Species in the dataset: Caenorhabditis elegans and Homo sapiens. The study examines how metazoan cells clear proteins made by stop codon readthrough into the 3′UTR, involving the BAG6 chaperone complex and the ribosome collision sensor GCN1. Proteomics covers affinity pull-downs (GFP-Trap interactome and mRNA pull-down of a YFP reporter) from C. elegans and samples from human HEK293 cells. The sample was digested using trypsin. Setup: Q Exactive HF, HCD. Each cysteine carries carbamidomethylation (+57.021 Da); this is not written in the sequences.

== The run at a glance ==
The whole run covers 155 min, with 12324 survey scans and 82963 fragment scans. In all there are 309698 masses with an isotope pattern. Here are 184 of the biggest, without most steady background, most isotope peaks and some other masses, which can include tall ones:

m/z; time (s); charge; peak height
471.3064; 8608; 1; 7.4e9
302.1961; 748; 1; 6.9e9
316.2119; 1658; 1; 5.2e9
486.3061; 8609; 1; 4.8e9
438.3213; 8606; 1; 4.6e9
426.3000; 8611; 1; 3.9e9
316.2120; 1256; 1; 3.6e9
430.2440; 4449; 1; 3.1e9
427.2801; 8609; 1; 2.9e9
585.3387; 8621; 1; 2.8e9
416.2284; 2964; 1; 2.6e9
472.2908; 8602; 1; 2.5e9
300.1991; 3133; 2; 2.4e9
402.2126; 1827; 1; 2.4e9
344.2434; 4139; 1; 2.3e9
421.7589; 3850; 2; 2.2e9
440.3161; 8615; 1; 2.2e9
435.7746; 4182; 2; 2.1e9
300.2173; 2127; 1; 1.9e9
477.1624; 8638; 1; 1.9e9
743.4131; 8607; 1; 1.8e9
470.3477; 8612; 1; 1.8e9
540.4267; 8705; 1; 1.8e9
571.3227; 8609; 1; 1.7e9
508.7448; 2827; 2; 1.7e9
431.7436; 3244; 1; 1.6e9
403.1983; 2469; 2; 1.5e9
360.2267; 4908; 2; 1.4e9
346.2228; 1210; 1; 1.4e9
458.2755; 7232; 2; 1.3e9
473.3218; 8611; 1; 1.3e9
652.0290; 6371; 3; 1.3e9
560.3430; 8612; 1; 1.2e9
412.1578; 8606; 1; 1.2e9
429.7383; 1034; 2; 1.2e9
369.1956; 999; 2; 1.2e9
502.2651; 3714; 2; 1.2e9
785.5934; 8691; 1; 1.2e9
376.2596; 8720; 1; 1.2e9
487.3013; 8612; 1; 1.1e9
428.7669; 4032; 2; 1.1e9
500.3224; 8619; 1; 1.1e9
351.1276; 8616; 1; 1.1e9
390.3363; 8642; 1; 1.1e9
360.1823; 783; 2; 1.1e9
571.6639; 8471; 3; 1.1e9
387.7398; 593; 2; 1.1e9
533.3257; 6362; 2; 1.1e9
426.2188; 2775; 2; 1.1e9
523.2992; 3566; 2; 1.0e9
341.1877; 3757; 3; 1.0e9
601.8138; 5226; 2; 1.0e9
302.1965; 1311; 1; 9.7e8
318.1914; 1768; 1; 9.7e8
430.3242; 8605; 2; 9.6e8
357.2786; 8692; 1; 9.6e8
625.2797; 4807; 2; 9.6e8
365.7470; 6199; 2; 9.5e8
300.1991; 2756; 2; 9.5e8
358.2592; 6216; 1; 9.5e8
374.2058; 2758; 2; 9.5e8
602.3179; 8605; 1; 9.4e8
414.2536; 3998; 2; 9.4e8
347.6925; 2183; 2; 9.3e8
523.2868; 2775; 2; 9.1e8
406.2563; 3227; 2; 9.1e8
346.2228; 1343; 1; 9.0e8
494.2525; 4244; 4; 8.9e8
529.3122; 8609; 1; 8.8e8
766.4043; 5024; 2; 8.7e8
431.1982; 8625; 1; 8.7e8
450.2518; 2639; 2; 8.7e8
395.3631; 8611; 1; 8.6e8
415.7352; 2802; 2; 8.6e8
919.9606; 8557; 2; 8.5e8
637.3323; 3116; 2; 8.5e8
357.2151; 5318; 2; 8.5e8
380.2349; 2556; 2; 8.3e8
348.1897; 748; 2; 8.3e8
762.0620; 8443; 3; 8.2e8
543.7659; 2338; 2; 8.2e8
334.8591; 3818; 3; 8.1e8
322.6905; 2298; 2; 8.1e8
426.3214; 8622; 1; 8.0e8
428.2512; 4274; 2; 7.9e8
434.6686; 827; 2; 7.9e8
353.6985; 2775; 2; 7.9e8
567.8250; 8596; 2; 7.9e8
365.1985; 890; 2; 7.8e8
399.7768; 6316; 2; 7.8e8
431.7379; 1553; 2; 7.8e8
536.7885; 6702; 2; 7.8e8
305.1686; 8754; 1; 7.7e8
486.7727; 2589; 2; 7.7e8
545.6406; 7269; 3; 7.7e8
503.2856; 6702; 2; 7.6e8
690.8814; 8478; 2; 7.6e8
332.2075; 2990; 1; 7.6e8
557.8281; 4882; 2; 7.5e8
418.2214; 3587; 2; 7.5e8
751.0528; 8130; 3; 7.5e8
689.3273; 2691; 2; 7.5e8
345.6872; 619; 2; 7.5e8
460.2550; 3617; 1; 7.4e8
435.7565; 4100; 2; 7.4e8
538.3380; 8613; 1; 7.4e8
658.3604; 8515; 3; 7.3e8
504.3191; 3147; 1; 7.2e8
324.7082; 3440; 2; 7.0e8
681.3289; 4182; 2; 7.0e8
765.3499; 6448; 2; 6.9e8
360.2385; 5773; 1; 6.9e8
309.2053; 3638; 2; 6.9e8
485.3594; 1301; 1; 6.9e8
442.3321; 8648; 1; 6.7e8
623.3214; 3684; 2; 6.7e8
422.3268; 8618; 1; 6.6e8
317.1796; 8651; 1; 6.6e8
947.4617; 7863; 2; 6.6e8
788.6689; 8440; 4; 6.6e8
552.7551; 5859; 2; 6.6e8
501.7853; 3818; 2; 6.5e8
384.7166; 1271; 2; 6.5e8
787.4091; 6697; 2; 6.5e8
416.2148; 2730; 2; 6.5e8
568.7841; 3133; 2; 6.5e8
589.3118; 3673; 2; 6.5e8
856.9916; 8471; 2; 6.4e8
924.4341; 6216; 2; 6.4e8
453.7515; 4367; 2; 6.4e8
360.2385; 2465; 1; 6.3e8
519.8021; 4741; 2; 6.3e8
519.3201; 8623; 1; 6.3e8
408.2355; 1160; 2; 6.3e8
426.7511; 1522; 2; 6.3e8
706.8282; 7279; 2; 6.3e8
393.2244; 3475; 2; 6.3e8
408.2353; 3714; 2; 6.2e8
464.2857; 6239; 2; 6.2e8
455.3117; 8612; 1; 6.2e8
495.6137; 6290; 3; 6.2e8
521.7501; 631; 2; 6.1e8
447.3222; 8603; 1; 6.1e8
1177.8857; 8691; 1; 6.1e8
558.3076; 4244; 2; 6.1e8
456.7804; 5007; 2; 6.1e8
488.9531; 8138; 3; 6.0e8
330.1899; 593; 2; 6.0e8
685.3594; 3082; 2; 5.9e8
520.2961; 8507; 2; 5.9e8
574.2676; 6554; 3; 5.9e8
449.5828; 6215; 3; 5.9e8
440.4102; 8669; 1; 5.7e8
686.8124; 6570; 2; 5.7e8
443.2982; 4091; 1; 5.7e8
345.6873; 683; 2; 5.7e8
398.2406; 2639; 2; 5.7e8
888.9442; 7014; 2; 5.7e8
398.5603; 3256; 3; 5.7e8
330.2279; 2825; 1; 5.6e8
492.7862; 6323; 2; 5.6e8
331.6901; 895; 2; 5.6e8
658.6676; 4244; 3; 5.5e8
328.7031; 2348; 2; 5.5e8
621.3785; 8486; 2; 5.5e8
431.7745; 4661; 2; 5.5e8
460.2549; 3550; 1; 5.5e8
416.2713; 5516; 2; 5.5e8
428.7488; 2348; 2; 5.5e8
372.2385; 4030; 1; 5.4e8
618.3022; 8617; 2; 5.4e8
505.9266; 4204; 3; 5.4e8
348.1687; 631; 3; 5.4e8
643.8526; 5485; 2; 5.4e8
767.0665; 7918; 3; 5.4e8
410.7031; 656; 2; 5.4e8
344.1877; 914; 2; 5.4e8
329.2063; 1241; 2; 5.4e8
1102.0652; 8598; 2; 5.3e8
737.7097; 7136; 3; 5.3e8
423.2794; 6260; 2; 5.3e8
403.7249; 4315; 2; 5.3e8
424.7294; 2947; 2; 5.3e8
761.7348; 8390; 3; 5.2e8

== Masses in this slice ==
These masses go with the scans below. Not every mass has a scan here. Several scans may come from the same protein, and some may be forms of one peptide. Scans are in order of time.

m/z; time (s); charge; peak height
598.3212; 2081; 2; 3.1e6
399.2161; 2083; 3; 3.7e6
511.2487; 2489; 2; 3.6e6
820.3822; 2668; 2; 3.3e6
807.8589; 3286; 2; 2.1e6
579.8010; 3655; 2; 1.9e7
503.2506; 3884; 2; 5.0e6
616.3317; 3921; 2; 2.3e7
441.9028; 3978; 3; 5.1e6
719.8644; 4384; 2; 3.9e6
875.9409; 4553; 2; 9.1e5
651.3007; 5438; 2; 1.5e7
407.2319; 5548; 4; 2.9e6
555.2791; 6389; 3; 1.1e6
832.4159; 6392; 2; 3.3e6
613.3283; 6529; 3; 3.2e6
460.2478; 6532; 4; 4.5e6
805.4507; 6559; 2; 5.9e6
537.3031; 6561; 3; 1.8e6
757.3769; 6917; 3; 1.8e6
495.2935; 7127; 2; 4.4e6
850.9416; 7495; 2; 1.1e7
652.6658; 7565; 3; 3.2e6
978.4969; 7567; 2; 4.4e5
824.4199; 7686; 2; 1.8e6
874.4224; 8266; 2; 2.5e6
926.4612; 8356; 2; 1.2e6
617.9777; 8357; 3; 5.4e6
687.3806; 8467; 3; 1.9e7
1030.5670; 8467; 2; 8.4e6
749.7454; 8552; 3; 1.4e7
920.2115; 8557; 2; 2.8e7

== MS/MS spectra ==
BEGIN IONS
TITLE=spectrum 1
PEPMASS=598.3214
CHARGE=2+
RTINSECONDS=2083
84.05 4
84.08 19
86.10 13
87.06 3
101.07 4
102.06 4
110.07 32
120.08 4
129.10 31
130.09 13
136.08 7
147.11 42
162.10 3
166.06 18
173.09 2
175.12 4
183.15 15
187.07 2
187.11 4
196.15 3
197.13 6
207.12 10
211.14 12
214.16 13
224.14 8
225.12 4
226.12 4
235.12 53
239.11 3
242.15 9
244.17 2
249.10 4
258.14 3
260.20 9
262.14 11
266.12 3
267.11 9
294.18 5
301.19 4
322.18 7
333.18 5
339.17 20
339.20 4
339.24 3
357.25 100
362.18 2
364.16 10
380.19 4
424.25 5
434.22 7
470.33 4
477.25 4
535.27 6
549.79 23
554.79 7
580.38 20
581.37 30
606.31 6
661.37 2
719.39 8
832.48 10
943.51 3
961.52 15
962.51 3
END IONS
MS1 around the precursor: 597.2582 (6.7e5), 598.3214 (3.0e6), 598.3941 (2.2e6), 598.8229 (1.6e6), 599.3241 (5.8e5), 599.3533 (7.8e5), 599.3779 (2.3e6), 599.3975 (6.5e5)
Assignment: PHEILATTADK (99%)
Explained peaks:
84.05	Imm-E-H2O
84.08	Imm-K-NH3
86.10	Imm-L/I
102.06	Imm-E
110.07	Imm-H
129.10	y1-H2O
130.09	y1-NH3
147.11	y1
207.12	a2
235.12	b2
262.14	y2
333.18	y3
362.18	internal HEI-H2O
364.16	b3
380.19	internal HEI
434.22	y4
477.25	b4
535.27	y5
549.79	y10++
606.31	y6
661.37	b6
719.39	y7
832.48	y8
943.51	y9-H2O
961.52	y9

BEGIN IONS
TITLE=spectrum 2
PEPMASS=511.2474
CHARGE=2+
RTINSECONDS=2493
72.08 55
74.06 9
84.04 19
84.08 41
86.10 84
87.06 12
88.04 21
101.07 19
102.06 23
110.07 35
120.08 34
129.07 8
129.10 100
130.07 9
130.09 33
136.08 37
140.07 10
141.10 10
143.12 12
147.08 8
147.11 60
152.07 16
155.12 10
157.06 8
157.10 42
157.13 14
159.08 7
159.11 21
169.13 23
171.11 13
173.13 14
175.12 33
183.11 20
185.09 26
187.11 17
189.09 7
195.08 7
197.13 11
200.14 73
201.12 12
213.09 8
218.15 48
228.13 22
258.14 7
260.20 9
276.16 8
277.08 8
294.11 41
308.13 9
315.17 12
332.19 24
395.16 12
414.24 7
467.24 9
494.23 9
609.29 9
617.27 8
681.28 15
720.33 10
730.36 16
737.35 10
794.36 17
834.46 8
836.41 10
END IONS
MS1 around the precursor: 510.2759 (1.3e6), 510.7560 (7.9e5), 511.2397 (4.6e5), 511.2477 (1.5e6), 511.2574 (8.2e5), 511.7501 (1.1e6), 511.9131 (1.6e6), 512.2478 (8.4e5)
Assignment: NLIEM[+15.9949]EEK (95%)
Explained peaks:
84.04	Imm-E-H2O
84.08	Imm-K-NH3
86.10	Imm-L/I
87.06	a1
102.06	Imm-E
129.10	y1-H2O
130.09	y1-NH3
147.11	y1
200.14	a2
228.13	b2
258.14	y2-H2O
276.16	y2
681.28	y5
794.36	y6

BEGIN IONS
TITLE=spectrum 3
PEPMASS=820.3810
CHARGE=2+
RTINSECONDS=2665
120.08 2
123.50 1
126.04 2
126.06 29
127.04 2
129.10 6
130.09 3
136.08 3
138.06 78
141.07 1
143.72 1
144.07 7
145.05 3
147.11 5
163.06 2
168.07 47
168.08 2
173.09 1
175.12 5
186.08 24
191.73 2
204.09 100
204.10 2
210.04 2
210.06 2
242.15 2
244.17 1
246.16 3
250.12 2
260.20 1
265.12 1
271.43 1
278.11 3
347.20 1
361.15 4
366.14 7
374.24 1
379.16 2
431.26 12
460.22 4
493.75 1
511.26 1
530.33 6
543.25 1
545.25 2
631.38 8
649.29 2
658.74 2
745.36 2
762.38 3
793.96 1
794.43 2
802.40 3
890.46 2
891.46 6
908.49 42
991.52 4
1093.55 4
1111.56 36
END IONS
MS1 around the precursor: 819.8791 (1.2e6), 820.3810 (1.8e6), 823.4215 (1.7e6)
Assignment: N[+730.2644]YTVGNIK as its M+1 isotope (90%)
Explained peaks:
129.10	y1-H2O
130.09	y1-NH3
136.08	Imm-Y
138.06	oxonium HexNAc fragment
144.07	oxonium HexNAc fragment
147.11	y1
168.07	oxonium HexNAc-2H2O
186.08	oxonium HexNAc-H2O
204.09	oxonium HexNAc
250.12	a2
260.20	y2
278.11	b2
361.15	b3-H2O
366.14	oxonium HexHexNAc
374.24	y3
379.16	b3
431.26	y4
460.22	b4-H2O
530.33	y5
631.38	y6
649.29	b6
745.36	b7-NH3
762.38	b7
908.49	Y0
1111.56	Y1

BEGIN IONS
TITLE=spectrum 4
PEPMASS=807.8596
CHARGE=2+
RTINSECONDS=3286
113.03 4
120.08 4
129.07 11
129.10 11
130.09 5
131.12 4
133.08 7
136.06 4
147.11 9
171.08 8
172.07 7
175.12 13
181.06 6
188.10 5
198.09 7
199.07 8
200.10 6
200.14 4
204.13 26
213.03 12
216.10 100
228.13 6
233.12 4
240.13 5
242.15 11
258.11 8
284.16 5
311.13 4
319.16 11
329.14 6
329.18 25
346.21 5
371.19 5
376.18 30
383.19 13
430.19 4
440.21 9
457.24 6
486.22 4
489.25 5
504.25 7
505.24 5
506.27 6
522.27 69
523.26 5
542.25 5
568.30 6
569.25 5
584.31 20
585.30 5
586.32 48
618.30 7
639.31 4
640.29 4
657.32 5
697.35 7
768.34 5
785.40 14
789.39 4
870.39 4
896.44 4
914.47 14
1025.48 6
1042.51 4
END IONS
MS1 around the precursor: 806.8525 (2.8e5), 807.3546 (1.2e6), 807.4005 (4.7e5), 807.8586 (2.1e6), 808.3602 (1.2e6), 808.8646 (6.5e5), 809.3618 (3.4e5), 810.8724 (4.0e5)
Assignment: not identified

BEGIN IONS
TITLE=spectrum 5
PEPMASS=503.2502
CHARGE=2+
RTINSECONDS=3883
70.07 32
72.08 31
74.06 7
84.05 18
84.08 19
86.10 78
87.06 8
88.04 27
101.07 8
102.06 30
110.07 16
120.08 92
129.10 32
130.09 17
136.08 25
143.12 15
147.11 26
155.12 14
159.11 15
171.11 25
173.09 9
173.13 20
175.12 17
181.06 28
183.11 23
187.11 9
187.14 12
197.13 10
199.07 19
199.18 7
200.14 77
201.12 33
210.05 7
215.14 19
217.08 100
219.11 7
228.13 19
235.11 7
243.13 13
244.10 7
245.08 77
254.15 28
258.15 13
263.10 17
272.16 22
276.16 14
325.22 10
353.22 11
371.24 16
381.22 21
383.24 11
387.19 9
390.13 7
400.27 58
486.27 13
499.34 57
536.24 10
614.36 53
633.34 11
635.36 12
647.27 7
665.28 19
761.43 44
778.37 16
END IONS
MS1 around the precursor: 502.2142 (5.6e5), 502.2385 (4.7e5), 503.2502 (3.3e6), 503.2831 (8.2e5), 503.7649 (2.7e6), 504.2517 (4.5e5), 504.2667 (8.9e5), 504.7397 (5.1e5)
Relative to scan 2, the neutral mass is about 15.99 Da lighter. Recurring here: that scan's b2, y1 and y2. Shifted by that mass: that scan's y5 to 665.28, y6 to 778.37.
Assignment: NLIEMEEK (99%)
Explained peaks:
84.05	Imm-E-H2O
84.08	Imm-K-NH3
86.10	Imm-L/I
87.06	a1
102.06	Imm-E
129.10	y1-H2O
130.09	y1-NH3
147.11	y1
200.14	a2
228.13	b2
258.15	y2-H2O
276.16	y2
387.19	y3-H2O
390.13	internal EME
536.24	y4
647.27	y5-H2O
665.28	y5
778.37	y6

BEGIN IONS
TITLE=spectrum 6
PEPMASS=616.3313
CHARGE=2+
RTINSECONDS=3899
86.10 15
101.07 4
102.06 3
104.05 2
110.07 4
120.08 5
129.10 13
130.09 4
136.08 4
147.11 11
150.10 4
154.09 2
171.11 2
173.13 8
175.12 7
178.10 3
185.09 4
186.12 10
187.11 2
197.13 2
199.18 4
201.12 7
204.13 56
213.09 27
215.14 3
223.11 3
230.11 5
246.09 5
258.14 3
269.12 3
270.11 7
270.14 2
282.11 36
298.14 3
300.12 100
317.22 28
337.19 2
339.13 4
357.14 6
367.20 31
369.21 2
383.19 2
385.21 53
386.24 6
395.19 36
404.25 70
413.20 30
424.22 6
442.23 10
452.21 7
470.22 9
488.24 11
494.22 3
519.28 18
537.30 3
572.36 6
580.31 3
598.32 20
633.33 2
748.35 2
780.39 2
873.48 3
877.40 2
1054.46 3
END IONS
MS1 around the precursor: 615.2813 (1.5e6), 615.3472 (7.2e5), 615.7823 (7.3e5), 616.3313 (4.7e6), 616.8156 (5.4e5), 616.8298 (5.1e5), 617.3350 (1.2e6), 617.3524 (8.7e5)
Assignment: not identified

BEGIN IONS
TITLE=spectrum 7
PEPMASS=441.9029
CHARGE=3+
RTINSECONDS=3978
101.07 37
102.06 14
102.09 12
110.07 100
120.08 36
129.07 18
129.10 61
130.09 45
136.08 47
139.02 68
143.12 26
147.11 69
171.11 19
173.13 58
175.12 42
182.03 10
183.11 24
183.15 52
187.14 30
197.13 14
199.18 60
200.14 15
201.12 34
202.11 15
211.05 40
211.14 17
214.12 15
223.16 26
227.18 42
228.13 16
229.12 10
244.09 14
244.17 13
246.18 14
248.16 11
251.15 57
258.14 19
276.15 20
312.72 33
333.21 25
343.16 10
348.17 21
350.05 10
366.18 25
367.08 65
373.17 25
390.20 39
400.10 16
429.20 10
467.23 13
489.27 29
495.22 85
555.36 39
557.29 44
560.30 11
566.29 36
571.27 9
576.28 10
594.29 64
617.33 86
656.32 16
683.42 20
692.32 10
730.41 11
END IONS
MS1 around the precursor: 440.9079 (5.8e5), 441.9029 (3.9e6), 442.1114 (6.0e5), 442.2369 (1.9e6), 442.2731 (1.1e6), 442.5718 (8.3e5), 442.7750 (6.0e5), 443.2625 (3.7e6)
Assignment: HLDEVIGAVNEK (99%)
Explained peaks:
102.06	Imm-E
110.07	Imm-H
129.10	y1-H2O
130.09	y1-NH3
147.11	y1
223.16	a2
228.13	internal GAV
251.15	b2
258.14	y2-H2O
276.15	y2
343.16	internal VNE
348.17	b3-H2O
366.18	b3
373.17	y3-NH3
390.20	y3
467.23	a4
489.27	y4
495.22	b4
566.29	a5
576.28	b5-H2O
594.29	b5
617.33	y6
730.41	y7

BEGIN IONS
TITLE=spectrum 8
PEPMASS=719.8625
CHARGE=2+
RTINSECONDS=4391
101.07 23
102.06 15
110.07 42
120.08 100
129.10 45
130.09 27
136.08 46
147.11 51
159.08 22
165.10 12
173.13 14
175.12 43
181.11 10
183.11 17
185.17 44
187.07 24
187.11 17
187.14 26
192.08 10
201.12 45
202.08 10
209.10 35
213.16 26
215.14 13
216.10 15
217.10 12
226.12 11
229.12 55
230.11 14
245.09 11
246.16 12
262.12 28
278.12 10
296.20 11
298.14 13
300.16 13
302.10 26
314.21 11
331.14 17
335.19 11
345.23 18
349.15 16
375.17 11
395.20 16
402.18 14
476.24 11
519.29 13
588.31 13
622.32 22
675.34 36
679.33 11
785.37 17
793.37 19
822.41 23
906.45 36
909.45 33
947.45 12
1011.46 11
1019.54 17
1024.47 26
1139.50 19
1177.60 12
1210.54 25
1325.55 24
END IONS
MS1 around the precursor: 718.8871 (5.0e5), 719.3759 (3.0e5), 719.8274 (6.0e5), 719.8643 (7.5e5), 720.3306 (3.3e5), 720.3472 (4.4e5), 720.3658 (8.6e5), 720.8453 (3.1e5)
Assignment: FNSAILNNTETSK (99%)
Explained peaks:
102.06	Imm-E
120.08	Imm-F
129.10	y1-H2O
130.09	y1-NH3
147.11	y1
245.09	b2-NH3
262.12	b2
331.14	b3-H2O
335.19	y3
349.15	b3
402.18	b4-H2O
679.33	y6
793.37	y7
906.45	y8
1019.54	y9
1177.60	y11

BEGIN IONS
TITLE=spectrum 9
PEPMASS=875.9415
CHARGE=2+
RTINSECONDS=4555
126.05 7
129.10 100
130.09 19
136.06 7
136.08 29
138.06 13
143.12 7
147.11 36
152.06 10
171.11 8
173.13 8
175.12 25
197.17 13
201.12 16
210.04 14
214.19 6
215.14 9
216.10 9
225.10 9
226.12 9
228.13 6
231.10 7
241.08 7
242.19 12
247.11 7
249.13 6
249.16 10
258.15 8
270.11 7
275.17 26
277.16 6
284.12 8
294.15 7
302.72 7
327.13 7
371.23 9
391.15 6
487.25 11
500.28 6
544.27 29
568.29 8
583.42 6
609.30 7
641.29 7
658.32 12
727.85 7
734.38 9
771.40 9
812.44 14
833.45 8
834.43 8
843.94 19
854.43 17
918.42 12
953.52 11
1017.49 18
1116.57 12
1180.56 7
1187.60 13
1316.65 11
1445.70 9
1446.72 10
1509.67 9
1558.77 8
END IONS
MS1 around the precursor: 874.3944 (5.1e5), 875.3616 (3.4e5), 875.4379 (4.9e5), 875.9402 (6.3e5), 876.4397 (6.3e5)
Assignment: KIEEAYVM[+15.9949]LNGPDGAK (99%)
Explained peaks:
129.10	y1-H2O
130.09	y1-NH3
136.08	Imm-Y
147.11	y1
201.12	y2-NH3
214.19	a2
242.19	b2
258.15	y3-NH3
270.11	internal GPD
275.17	y3
327.13	internal GPDG
371.23	b3
487.25	y5
500.28	b4
544.27	y6
641.29	y7-NH3
658.32	y7
734.38	b6
771.40	y8
833.45	b7
843.94	precursor-CH4SO++
854.43	y9-CH4SO
918.42	y9
1017.49	y10
1116.57	y11-CH4SO
1180.56	y11
1187.60	y12-CH4SO
1316.65	y13-CH4SO
1509.67	y14
1558.77	y15-CH4SO

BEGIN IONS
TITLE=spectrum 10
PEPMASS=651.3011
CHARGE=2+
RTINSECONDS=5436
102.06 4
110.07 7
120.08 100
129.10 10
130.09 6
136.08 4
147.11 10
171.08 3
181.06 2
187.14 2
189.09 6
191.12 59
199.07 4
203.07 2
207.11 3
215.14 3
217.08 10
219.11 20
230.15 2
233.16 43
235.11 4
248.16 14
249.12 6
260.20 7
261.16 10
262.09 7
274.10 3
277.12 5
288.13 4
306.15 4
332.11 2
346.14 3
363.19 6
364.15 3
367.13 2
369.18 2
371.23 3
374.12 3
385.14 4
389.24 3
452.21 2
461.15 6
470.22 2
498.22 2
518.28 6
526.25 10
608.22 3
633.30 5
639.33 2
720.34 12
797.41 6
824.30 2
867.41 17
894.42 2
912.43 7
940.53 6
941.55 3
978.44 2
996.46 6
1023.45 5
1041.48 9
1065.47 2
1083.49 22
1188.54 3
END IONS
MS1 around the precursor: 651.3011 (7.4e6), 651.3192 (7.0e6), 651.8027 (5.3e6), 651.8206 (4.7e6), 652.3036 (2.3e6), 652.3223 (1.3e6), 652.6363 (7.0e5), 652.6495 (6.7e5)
Assignment: AFSEFSDEELK (99%)
Explained peaks:
102.06	Imm-E
120.08	Imm-F
129.10	y1-H2O
130.09	y1-NH3
147.11	y1
189.09	internal SE-CO
191.12	a2
199.07	internal SE-H2O
203.07	internal SD
207.11	internal FS-CO
217.08	internal SE
219.11	b2
235.11	internal FS
249.12	internal EF-CO
260.20	y2
277.12	internal EF
288.13	b3-H2O
306.15	b3
332.11	internal SDE
346.14	internal FSE-H2O
364.15	internal FSE
371.23	y3-H2O
374.12	internal DEE
389.24	y3
461.15	internal SDEE
518.28	y4
633.30	y5
720.34	y6
867.41	y7
978.44	y8-H2O
996.46	y8
1065.47	y9-H2O
1083.49	y9
Probable second peptide in the scan: LFEDGTIYDTK (2+), giving y2 248.16, b2 261.16, y3 363.19, y4 526.25, y5 639.33, y8 912.43

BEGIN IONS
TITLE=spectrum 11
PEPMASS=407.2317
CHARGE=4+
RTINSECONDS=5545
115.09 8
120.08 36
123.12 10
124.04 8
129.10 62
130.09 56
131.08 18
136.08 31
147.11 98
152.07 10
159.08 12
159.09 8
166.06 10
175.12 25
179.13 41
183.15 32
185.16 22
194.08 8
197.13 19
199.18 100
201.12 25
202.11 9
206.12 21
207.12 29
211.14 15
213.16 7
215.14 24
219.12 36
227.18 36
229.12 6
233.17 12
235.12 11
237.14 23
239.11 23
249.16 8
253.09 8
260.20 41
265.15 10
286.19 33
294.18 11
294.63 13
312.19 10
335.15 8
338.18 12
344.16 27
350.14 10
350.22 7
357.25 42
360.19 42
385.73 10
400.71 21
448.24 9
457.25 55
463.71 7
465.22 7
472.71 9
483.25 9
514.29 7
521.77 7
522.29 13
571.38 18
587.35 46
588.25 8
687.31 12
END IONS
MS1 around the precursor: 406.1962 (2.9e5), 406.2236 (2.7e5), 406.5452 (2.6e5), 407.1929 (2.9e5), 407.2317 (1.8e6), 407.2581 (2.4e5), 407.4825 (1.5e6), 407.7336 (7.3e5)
Assignment: LIVHTPHDLENPLK (90%)
Explained peaks:
129.10	y1-H2O
130.09	y1-NH3
147.11	y1
179.13	y3++
199.18	a2
227.18	b2
260.20	y2
338.18	internal VHT
350.14	internal PHD
350.22	internal IVH
357.25	y3
457.25	b8++

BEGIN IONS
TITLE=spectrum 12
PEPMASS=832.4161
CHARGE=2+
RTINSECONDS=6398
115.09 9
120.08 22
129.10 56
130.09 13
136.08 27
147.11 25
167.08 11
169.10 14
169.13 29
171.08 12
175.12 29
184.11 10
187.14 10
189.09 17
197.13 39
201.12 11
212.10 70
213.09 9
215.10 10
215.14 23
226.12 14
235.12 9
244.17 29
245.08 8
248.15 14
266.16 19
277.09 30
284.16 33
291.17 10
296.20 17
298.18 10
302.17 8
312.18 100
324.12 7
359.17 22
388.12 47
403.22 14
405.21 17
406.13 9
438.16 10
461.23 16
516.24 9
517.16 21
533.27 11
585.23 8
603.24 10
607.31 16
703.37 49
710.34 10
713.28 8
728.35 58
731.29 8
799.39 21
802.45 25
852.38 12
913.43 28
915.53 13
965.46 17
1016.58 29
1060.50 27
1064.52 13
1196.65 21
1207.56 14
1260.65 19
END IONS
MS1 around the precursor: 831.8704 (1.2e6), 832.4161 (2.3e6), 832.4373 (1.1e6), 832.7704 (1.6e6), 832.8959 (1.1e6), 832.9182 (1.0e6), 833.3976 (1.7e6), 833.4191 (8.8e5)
Assignment: EEM[+15.9949]ELTLVGLQNSGK (99%)
Explained peaks:
129.10	y1-H2O
130.09	y1-NH3
147.11	y1
291.17	y3
388.12	b3-H2O
405.21	y4
406.13	b3
516.24	y5-NH3
517.16	b4-H2O
533.27	y5
703.37	y7
731.29	b6-H2O
802.45	y8
915.53	y9
1016.58	y10

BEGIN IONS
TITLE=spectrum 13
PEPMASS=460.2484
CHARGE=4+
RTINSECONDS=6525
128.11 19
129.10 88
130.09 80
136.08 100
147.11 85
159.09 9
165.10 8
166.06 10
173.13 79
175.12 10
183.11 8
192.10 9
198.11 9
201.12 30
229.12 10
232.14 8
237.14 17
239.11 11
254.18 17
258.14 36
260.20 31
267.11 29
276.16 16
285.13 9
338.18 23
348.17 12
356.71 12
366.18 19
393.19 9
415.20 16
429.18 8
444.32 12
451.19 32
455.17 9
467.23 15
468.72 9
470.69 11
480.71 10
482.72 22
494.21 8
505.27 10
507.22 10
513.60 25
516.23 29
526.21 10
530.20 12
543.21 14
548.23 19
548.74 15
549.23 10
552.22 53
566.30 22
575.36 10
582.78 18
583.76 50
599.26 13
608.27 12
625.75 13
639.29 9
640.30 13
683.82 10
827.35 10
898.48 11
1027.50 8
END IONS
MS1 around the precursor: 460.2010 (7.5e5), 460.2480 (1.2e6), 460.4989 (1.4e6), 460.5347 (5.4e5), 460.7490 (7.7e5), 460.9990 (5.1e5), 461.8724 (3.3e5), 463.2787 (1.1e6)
Assignment: VTVHEVFQADHMAILK (99%)
Explained peaks:
129.10	y1-H2O
130.09	y1-NH3
147.11	y1
173.13	a2
183.11	b2-H2O
201.12	b2
260.20	y2
338.18	internal TVH
348.17	internal VHE-H2O
356.71	y6++
366.18	internal VHE
444.32	y4
455.17	internal ADHM
467.23	internal TVHE
513.60	y13+++
566.30	b5
575.36	y5
898.48	y8

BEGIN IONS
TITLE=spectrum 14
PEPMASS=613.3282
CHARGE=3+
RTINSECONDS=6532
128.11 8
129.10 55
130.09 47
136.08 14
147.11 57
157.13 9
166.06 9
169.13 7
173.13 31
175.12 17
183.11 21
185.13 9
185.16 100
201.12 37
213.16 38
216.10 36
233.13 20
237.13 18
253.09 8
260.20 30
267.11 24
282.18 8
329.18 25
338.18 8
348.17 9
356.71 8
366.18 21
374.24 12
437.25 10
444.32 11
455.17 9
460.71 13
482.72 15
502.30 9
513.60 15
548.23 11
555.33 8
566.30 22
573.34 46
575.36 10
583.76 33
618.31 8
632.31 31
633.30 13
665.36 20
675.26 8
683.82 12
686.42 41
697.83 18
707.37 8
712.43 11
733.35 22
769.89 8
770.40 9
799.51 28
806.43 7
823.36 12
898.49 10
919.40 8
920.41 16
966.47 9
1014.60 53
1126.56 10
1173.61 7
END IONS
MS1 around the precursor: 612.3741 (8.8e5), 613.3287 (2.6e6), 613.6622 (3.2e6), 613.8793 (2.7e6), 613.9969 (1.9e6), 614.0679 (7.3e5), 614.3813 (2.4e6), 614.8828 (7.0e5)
Same neutral mass as scan 13, in a different charge state and at about the same time. The peaks in common include scan 13's b5, y1, y2, y4, y5, y6++, y8 and y13+++.
Assignment: VTVHEVFQADHMAILK (99%)
Explained peaks:
129.10	y1-H2O
130.09	y1-NH3
147.11	y1
173.13	a2
183.11	b2-H2O
201.12	b2
260.20	y2
282.18	b3-H2O
338.18	internal TVH
348.17	internal VHE-H2O
356.71	y6++
366.18	internal VHE
437.25	b4
444.32	y4
455.17	internal ADHM
513.60	y13+++
566.30	b5
575.36	y5
632.31	b11++
665.36	b6
697.83	b12++
712.43	y6
733.35	b13++
769.89	y13++
898.49	y8
1126.56	b10
1173.61	y10
Probable second peptide in the scan: VISQLIAQNLK (2+), giving b2 213.16, y3 374.24, y4 502.30, y5 573.34, y6 686.42, y7 799.51, y9 1014.60

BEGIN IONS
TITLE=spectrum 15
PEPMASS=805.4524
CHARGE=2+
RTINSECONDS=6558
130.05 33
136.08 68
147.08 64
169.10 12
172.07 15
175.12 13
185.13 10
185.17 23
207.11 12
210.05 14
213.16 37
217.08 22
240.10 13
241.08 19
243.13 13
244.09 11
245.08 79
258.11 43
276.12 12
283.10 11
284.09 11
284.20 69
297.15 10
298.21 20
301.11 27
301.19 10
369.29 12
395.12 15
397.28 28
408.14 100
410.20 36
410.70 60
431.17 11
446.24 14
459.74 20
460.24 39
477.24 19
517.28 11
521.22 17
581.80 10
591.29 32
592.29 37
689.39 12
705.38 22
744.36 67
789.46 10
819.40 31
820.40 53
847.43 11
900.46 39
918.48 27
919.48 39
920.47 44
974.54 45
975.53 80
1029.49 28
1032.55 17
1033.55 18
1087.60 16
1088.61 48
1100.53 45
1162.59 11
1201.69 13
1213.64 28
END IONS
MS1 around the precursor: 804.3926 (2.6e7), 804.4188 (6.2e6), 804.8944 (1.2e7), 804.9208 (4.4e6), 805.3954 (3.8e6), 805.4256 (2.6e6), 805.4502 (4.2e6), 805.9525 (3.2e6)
Assignment: VIAIIAEGVPENQTR (99%)
Explained peaks:
175.12	y1
185.17	a2
213.16	b2
240.10	internal AEG-H2O
258.11	internal AEG
284.20	b3
298.21	internal IAI
369.29	a4
397.28	b4
744.36	y6
900.46	y8
1029.49	y9
1100.53	y10
Probable second peptide in the scan: DEYLIGEVVASERK (2+), giving b2 245.08, b3 408.14, b4 521.22, y6 689.39, y10 1087.60

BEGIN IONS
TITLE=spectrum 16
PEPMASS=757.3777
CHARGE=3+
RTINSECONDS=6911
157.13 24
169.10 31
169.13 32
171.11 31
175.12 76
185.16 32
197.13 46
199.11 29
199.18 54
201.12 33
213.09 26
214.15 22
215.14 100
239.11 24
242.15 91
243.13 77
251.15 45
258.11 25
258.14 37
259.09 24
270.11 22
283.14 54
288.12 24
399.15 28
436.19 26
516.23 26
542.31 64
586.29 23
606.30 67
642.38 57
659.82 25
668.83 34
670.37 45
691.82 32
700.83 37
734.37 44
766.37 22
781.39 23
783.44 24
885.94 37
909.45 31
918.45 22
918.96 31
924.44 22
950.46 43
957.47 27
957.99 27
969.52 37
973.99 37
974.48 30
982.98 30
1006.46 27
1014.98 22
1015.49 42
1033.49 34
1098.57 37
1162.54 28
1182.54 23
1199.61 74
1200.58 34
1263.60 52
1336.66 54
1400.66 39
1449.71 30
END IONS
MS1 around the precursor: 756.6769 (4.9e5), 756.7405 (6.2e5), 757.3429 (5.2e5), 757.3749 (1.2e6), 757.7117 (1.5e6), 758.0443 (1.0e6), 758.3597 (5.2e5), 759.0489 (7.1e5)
Assignment: GAIEESAVLHTEGELQGLNM[+15.9949]R (99%)
Explained peaks:
175.12	y1
214.15	a3
242.15	b3
258.14	internal SAV
270.11	internal ESA-H2O
288.12	internal ESA
436.19	y3
606.30	y5
668.83	y12-CH4SO++
691.82	y12-H2O++
700.83	y12++
734.37	y6
885.94	y16++
909.45	b18-NH3++
950.46	y17++
1006.46	y18-NH3++
1014.98	y18++
1015.49	y9-H2O
1033.49	y9
1162.54	y10
1199.61	y11-CH4SO
1263.60	y11
1336.66	y12-CH4SO
1400.66	y12

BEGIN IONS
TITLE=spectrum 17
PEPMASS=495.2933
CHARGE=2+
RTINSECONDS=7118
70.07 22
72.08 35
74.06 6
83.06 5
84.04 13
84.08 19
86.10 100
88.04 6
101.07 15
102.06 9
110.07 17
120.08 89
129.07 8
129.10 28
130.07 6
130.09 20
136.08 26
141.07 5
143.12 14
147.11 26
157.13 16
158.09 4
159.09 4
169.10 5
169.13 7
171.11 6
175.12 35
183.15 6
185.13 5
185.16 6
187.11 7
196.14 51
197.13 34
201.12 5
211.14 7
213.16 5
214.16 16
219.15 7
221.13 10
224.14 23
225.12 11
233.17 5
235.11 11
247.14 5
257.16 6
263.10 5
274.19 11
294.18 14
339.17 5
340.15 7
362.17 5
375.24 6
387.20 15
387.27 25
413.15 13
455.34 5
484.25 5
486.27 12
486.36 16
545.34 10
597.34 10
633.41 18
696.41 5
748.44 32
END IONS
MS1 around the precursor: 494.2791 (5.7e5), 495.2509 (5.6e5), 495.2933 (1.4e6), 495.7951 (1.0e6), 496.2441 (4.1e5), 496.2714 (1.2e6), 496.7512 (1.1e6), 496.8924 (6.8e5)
Assignment: QLDFVIVR (99%)
Explained peaks:
72.08	Imm-V
84.04	Imm-Q-NH3
86.10	Imm-L/I
88.04	Imm-D
101.07	a1
120.08	Imm-F
158.09	y1-NH3
175.12	y1
185.16	internal VI-CO
213.16	internal VI
214.16	a2
219.15	internal FV-CO
224.14	b2-H2O
225.12	b2-NH3
235.11	internal DF-CO
247.14	internal FV
257.16	y2-NH3
263.10	internal DF
274.19	y2
339.17	b3-H2O
340.15	b3-NH3
362.17	internal DFV
387.27	y3
633.41	y5
748.44	y6

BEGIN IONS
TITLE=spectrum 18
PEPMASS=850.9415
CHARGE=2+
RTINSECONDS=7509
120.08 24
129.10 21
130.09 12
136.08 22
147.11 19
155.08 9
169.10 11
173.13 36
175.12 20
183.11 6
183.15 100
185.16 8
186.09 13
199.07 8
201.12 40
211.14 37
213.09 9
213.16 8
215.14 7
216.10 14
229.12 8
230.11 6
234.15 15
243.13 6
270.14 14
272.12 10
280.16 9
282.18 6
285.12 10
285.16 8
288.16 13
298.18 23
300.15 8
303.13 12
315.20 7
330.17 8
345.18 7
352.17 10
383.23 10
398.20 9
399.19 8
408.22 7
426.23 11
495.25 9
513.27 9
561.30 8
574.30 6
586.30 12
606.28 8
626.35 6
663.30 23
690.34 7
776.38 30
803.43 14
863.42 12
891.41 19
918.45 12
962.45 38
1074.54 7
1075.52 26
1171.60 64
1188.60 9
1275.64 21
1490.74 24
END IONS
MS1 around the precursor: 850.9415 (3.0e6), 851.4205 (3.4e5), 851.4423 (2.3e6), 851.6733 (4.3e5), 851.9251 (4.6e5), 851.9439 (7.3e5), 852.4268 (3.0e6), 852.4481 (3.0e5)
Assignment: PISQSLLADLGNEESK (99%)
Explained peaks:
129.10	y1-H2O
130.09	y1-NH3
147.11	y1
173.13	internal IS-CO
183.11	internal IS-H2O
183.15	a2
201.12	internal IS
211.14	b2
216.10	internal SQ
229.12	internal DL
234.15	y2
280.16	b3-H2O
285.12	internal SQS-H2O
285.16	internal LGN
298.18	b3
300.15	internal LAD
303.13	internal SQS
345.18	y3-H2O
408.22	b4-H2O
426.23	b4
495.25	b5-H2O
513.27	b5
586.30	y11-NH3++
606.28	y5
626.35	b6
663.30	y6
776.38	y7
891.41	y8
962.45	y9
1075.52	y10
1171.60	y11-NH3
1188.60	y11
1275.64	y12
1490.74	y14

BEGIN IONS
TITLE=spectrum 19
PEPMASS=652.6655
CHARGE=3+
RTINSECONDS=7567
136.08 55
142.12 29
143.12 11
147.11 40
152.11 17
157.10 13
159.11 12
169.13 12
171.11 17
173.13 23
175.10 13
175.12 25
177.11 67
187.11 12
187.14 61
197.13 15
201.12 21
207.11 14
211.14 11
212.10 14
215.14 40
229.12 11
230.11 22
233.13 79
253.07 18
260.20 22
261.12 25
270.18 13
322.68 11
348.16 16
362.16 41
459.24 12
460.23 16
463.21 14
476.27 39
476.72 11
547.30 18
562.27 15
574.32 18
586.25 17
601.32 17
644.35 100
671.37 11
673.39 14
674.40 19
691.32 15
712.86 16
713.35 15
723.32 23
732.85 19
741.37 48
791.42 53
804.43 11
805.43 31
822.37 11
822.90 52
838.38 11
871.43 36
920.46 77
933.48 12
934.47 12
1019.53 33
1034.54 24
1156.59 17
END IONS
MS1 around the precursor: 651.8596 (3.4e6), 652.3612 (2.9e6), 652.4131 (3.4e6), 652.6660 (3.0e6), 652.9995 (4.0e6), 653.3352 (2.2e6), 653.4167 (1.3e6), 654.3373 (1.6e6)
Assignment: LTPYGGPNHVEFPAPFGR (99%)
Explained peaks:
136.08	Imm-Y
175.12	y1
187.14	a2
197.13	b2-H2O
201.12	internal VE-CO
212.10	internal PN
215.14	b2
229.12	internal VE
233.13	internal PY-CO
261.12	internal PY
322.68	y6++
459.24	y4-NH3
547.30	y5
644.35	y6
712.86	y13++
732.85	y14-NH3++
741.37	y14++
791.42	y7
822.90	y15++
871.43	y16++
920.46	y8
1019.53	y9
1156.59	y10
Probable second peptide in the scan: VGLTQMVEQAVK (2+), giving y1 147.11, b2 157.10, b3 270.18, y5 574.32, y6 673.39, y7 804.43

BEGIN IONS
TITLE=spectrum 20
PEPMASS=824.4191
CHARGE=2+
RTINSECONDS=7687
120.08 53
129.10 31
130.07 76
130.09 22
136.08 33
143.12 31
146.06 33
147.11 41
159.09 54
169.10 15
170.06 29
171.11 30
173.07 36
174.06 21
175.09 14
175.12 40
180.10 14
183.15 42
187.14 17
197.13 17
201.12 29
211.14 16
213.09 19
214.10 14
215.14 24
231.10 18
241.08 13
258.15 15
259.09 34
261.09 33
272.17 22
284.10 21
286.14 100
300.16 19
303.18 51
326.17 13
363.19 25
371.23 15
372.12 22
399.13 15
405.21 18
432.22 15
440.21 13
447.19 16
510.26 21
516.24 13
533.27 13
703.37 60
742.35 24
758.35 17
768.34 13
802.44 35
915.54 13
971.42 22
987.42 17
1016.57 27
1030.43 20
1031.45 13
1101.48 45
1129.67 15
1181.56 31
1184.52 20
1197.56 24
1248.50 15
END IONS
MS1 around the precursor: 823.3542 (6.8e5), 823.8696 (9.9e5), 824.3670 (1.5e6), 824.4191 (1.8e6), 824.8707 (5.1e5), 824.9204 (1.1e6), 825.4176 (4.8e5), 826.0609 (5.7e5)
Compared with scan 12, the neutral mass is about 15.99 Da lighter. Shared peaks include that scan's y1, y4, y5, y7, y8 and y10.
Assignment: EEMELTLVGLQNSGK (99%)
Explained peaks:
129.10	y1-H2O
130.09	y1-NH3
147.11	y1
231.10	a2
241.08	b2-H2O
259.09	b2
371.23	internal TLVG
372.12	b3-H2O
405.21	y4
516.24	y5-NH3
533.27	y5
703.37	y7
802.44	y8
1016.57	y10
1129.67	y11

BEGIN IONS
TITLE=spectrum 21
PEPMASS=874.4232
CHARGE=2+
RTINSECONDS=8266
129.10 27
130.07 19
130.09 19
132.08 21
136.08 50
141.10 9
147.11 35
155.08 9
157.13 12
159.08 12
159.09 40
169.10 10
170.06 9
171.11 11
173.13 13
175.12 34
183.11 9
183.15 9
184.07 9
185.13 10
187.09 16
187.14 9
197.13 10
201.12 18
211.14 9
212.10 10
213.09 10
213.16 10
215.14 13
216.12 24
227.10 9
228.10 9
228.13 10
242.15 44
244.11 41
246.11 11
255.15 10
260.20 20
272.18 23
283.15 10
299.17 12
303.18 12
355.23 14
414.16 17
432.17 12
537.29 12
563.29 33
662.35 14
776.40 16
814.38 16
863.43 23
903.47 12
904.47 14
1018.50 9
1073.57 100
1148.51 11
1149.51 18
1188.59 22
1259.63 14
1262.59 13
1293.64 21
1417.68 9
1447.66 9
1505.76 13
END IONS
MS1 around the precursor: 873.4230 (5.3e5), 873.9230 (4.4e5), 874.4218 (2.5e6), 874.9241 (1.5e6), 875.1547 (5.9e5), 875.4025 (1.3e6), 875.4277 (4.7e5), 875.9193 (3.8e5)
Assignment: GWSGTADPLSNVGMDLK (98%)
Explained peaks:
129.10	y1-H2O
130.09	y1-NH3
147.11	y1
159.09	Imm-W
216.12	a2
228.10	internal SGT-H2O
244.11	b2
246.11	internal SGT
260.20	y2
537.29	y10++
563.29	y5
662.35	y6
776.40	y7
863.43	y8
1073.57	y10
1188.59	y11
1259.63	y12

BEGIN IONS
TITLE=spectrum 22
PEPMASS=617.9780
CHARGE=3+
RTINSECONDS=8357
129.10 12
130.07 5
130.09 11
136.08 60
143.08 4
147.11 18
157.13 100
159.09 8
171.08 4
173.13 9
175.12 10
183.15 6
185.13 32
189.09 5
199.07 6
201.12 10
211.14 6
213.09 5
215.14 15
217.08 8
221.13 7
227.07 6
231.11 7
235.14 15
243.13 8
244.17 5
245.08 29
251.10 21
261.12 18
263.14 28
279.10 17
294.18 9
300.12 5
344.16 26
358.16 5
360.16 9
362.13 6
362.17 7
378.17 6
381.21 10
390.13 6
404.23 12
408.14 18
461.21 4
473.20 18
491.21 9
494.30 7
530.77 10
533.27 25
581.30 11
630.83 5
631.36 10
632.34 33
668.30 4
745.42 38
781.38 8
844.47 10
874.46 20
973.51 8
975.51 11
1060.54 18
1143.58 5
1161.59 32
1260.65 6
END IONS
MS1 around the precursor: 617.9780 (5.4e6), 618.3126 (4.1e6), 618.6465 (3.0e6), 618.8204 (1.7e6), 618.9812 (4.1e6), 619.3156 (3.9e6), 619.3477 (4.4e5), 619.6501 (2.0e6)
Assignment: ALEDYVTSEVNHLSFK (99%)
Explained peaks:
129.10	y1-H2O
130.09	y1-NH3
136.08	Imm-Y
147.11	y1
157.13	a2
185.13	b2
294.18	y2
358.16	internal LED
378.17	internal DYV
381.21	y3
390.13	internal EDY-H2O
408.14	internal EDY
494.30	y4
530.77	y9++
581.30	y10++
630.83	y11++
631.36	y5
844.47	y7
973.51	y8
1060.54	y9
1143.58	y10-H2O
1161.59	y10
1260.65	y11

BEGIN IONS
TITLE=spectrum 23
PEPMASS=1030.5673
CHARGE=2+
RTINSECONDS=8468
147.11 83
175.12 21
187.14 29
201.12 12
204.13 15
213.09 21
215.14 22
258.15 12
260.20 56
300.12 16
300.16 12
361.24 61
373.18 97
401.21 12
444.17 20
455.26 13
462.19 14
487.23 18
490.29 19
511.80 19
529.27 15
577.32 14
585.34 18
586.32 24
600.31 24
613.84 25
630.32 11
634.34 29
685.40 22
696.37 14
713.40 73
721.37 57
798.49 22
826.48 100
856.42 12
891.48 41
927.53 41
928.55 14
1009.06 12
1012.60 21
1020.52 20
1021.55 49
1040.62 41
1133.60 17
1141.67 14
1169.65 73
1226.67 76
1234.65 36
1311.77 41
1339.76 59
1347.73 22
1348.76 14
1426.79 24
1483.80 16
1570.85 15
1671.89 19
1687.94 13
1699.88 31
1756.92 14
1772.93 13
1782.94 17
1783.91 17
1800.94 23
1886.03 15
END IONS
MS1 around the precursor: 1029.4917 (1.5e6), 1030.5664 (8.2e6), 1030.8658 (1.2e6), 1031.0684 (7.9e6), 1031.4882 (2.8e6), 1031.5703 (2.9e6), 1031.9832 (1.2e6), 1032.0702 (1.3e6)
Assignment: RTDNLIITLEGISGSETIK (99%)
Explained peaks:
147.11	y1
187.14	internal IT-CO
201.12	internal IS
215.14	internal IT
260.20	y2
300.16	internal LEG
361.24	y3
373.18	b3
487.23	b4
490.29	y4
511.80	b9-H2O++
577.32	y5
585.34	b10++
600.31	b5
613.84	b11++
634.34	y6
685.40	a6
696.37	b6-NH3
713.40	b6
721.37	y7
798.49	a7
826.48	b7
891.48	y9
927.53	b8
1020.52	y10
1021.55	precursor-H2O++
1040.62	b9
1133.60	y11
1169.65	b10
1226.67	b11
1234.65	y12
1311.77	a12
1339.76	b12
1347.73	y13
1426.79	b13
1483.80	b14
1570.85	b15
1671.89	a16
1687.94	y16
1699.88	b16
1772.93	a17
1782.94	b17-H2O
1783.91	b17-NH3
1800.94	b17
1886.03	y18-H2O

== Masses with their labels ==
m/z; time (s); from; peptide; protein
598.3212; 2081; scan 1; PHEILATTADK; plag-15
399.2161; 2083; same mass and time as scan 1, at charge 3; PHEILATTADK; plag-15
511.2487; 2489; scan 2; NLIEM[+15.9949]EEK; argk-1
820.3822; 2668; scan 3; N[+730.2644]YTVGNIK as its M+1 isotope; plag-15
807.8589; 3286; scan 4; unassigned; -
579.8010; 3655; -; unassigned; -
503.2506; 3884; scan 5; NLIEMEEK; argk-1
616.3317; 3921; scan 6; unassigned; -
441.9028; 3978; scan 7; HLDEVIGAVNEK; puf-12
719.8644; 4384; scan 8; FNSAILNNTETSK; nst-1
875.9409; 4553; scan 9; KIEEAYVM[+15.9949]LNGPDGAK; argk-1
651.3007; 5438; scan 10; AFSEFSDEELK; argk-1
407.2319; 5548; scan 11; LIVHTPHDLENPLK; hum-4
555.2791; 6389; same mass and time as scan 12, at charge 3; EEM[+15.9949]ELTLVGLQNSGK; arl-8
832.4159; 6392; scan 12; EEM[+15.9949]ELTLVGLQNSGK; arl-8
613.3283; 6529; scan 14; VTVHEVFQADHMAILK; plag-15
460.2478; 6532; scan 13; VTVHEVFQADHMAILK; plag-15
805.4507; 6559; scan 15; VIAIIAEGVPENQTR; acly-1
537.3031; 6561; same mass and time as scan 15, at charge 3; VIAIIAEGVPENQTR; acly-1
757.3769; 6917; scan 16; GAIEESAVLHTEGELQGLNM[+15.9949]R; idhb-1
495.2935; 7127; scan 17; QLDFVIVR; idhb-1
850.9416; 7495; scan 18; PISQSLLADLGNEESK; hum-4
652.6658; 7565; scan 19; LTPYGGPNHVEFPAPFGR; acly-1
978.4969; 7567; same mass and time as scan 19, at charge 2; LTPYGGPNHVEFPAPFGR; acly-1
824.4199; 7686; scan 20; EEMELTLVGLQNSGK; arl-8
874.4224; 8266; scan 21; GWSGTADPLSNVGMDLK; lpd-5
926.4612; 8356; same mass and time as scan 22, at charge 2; ALEDYVTSEVNHLSFK; hum-4
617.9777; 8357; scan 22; ALEDYVTSEVNHLSFK; hum-4
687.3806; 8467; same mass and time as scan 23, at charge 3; RTDNLIITLEGISGSETIK; art-1
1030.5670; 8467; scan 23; RTDNLIITLEGISGSETIK; art-1
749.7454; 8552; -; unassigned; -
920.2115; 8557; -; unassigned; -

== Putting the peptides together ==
- Scans 1, 3, 13 and 14: 3 peptides of PhosphoLipase A2 Group (plag-15, Q21515). These scans cover residues 279-297 and 386-401 of its 417 residues.
- Scans 2, 5, 9 and 10: 3 peptides of arginine kinase (argk-1, O45518). These scans cover residues 21-36, 170-180 and 363-370 of its 372 residues.
- Scans 11, 18 and 22: 3 peptides of Myosin motor domain-containing protein (hum-4, Q20456). These scans cover residues 1896-1909, 1977-1992 and 2104-2119 of its 2577 residues.
- Scans 15 and 19: 2 peptides of Probable ATP-citrate synthase (acly-1, P53585). These scans cover residues 238-255 and 593-607 of its 1106 residues.
- Scans 16 and 17: 2 peptides of Probable isocitrate dehydrogenase [NAD] subunit beta, mitochondrial (idhb-1, Q93353). These scans cover residues 107-127 and 154-161 of its 379 residues.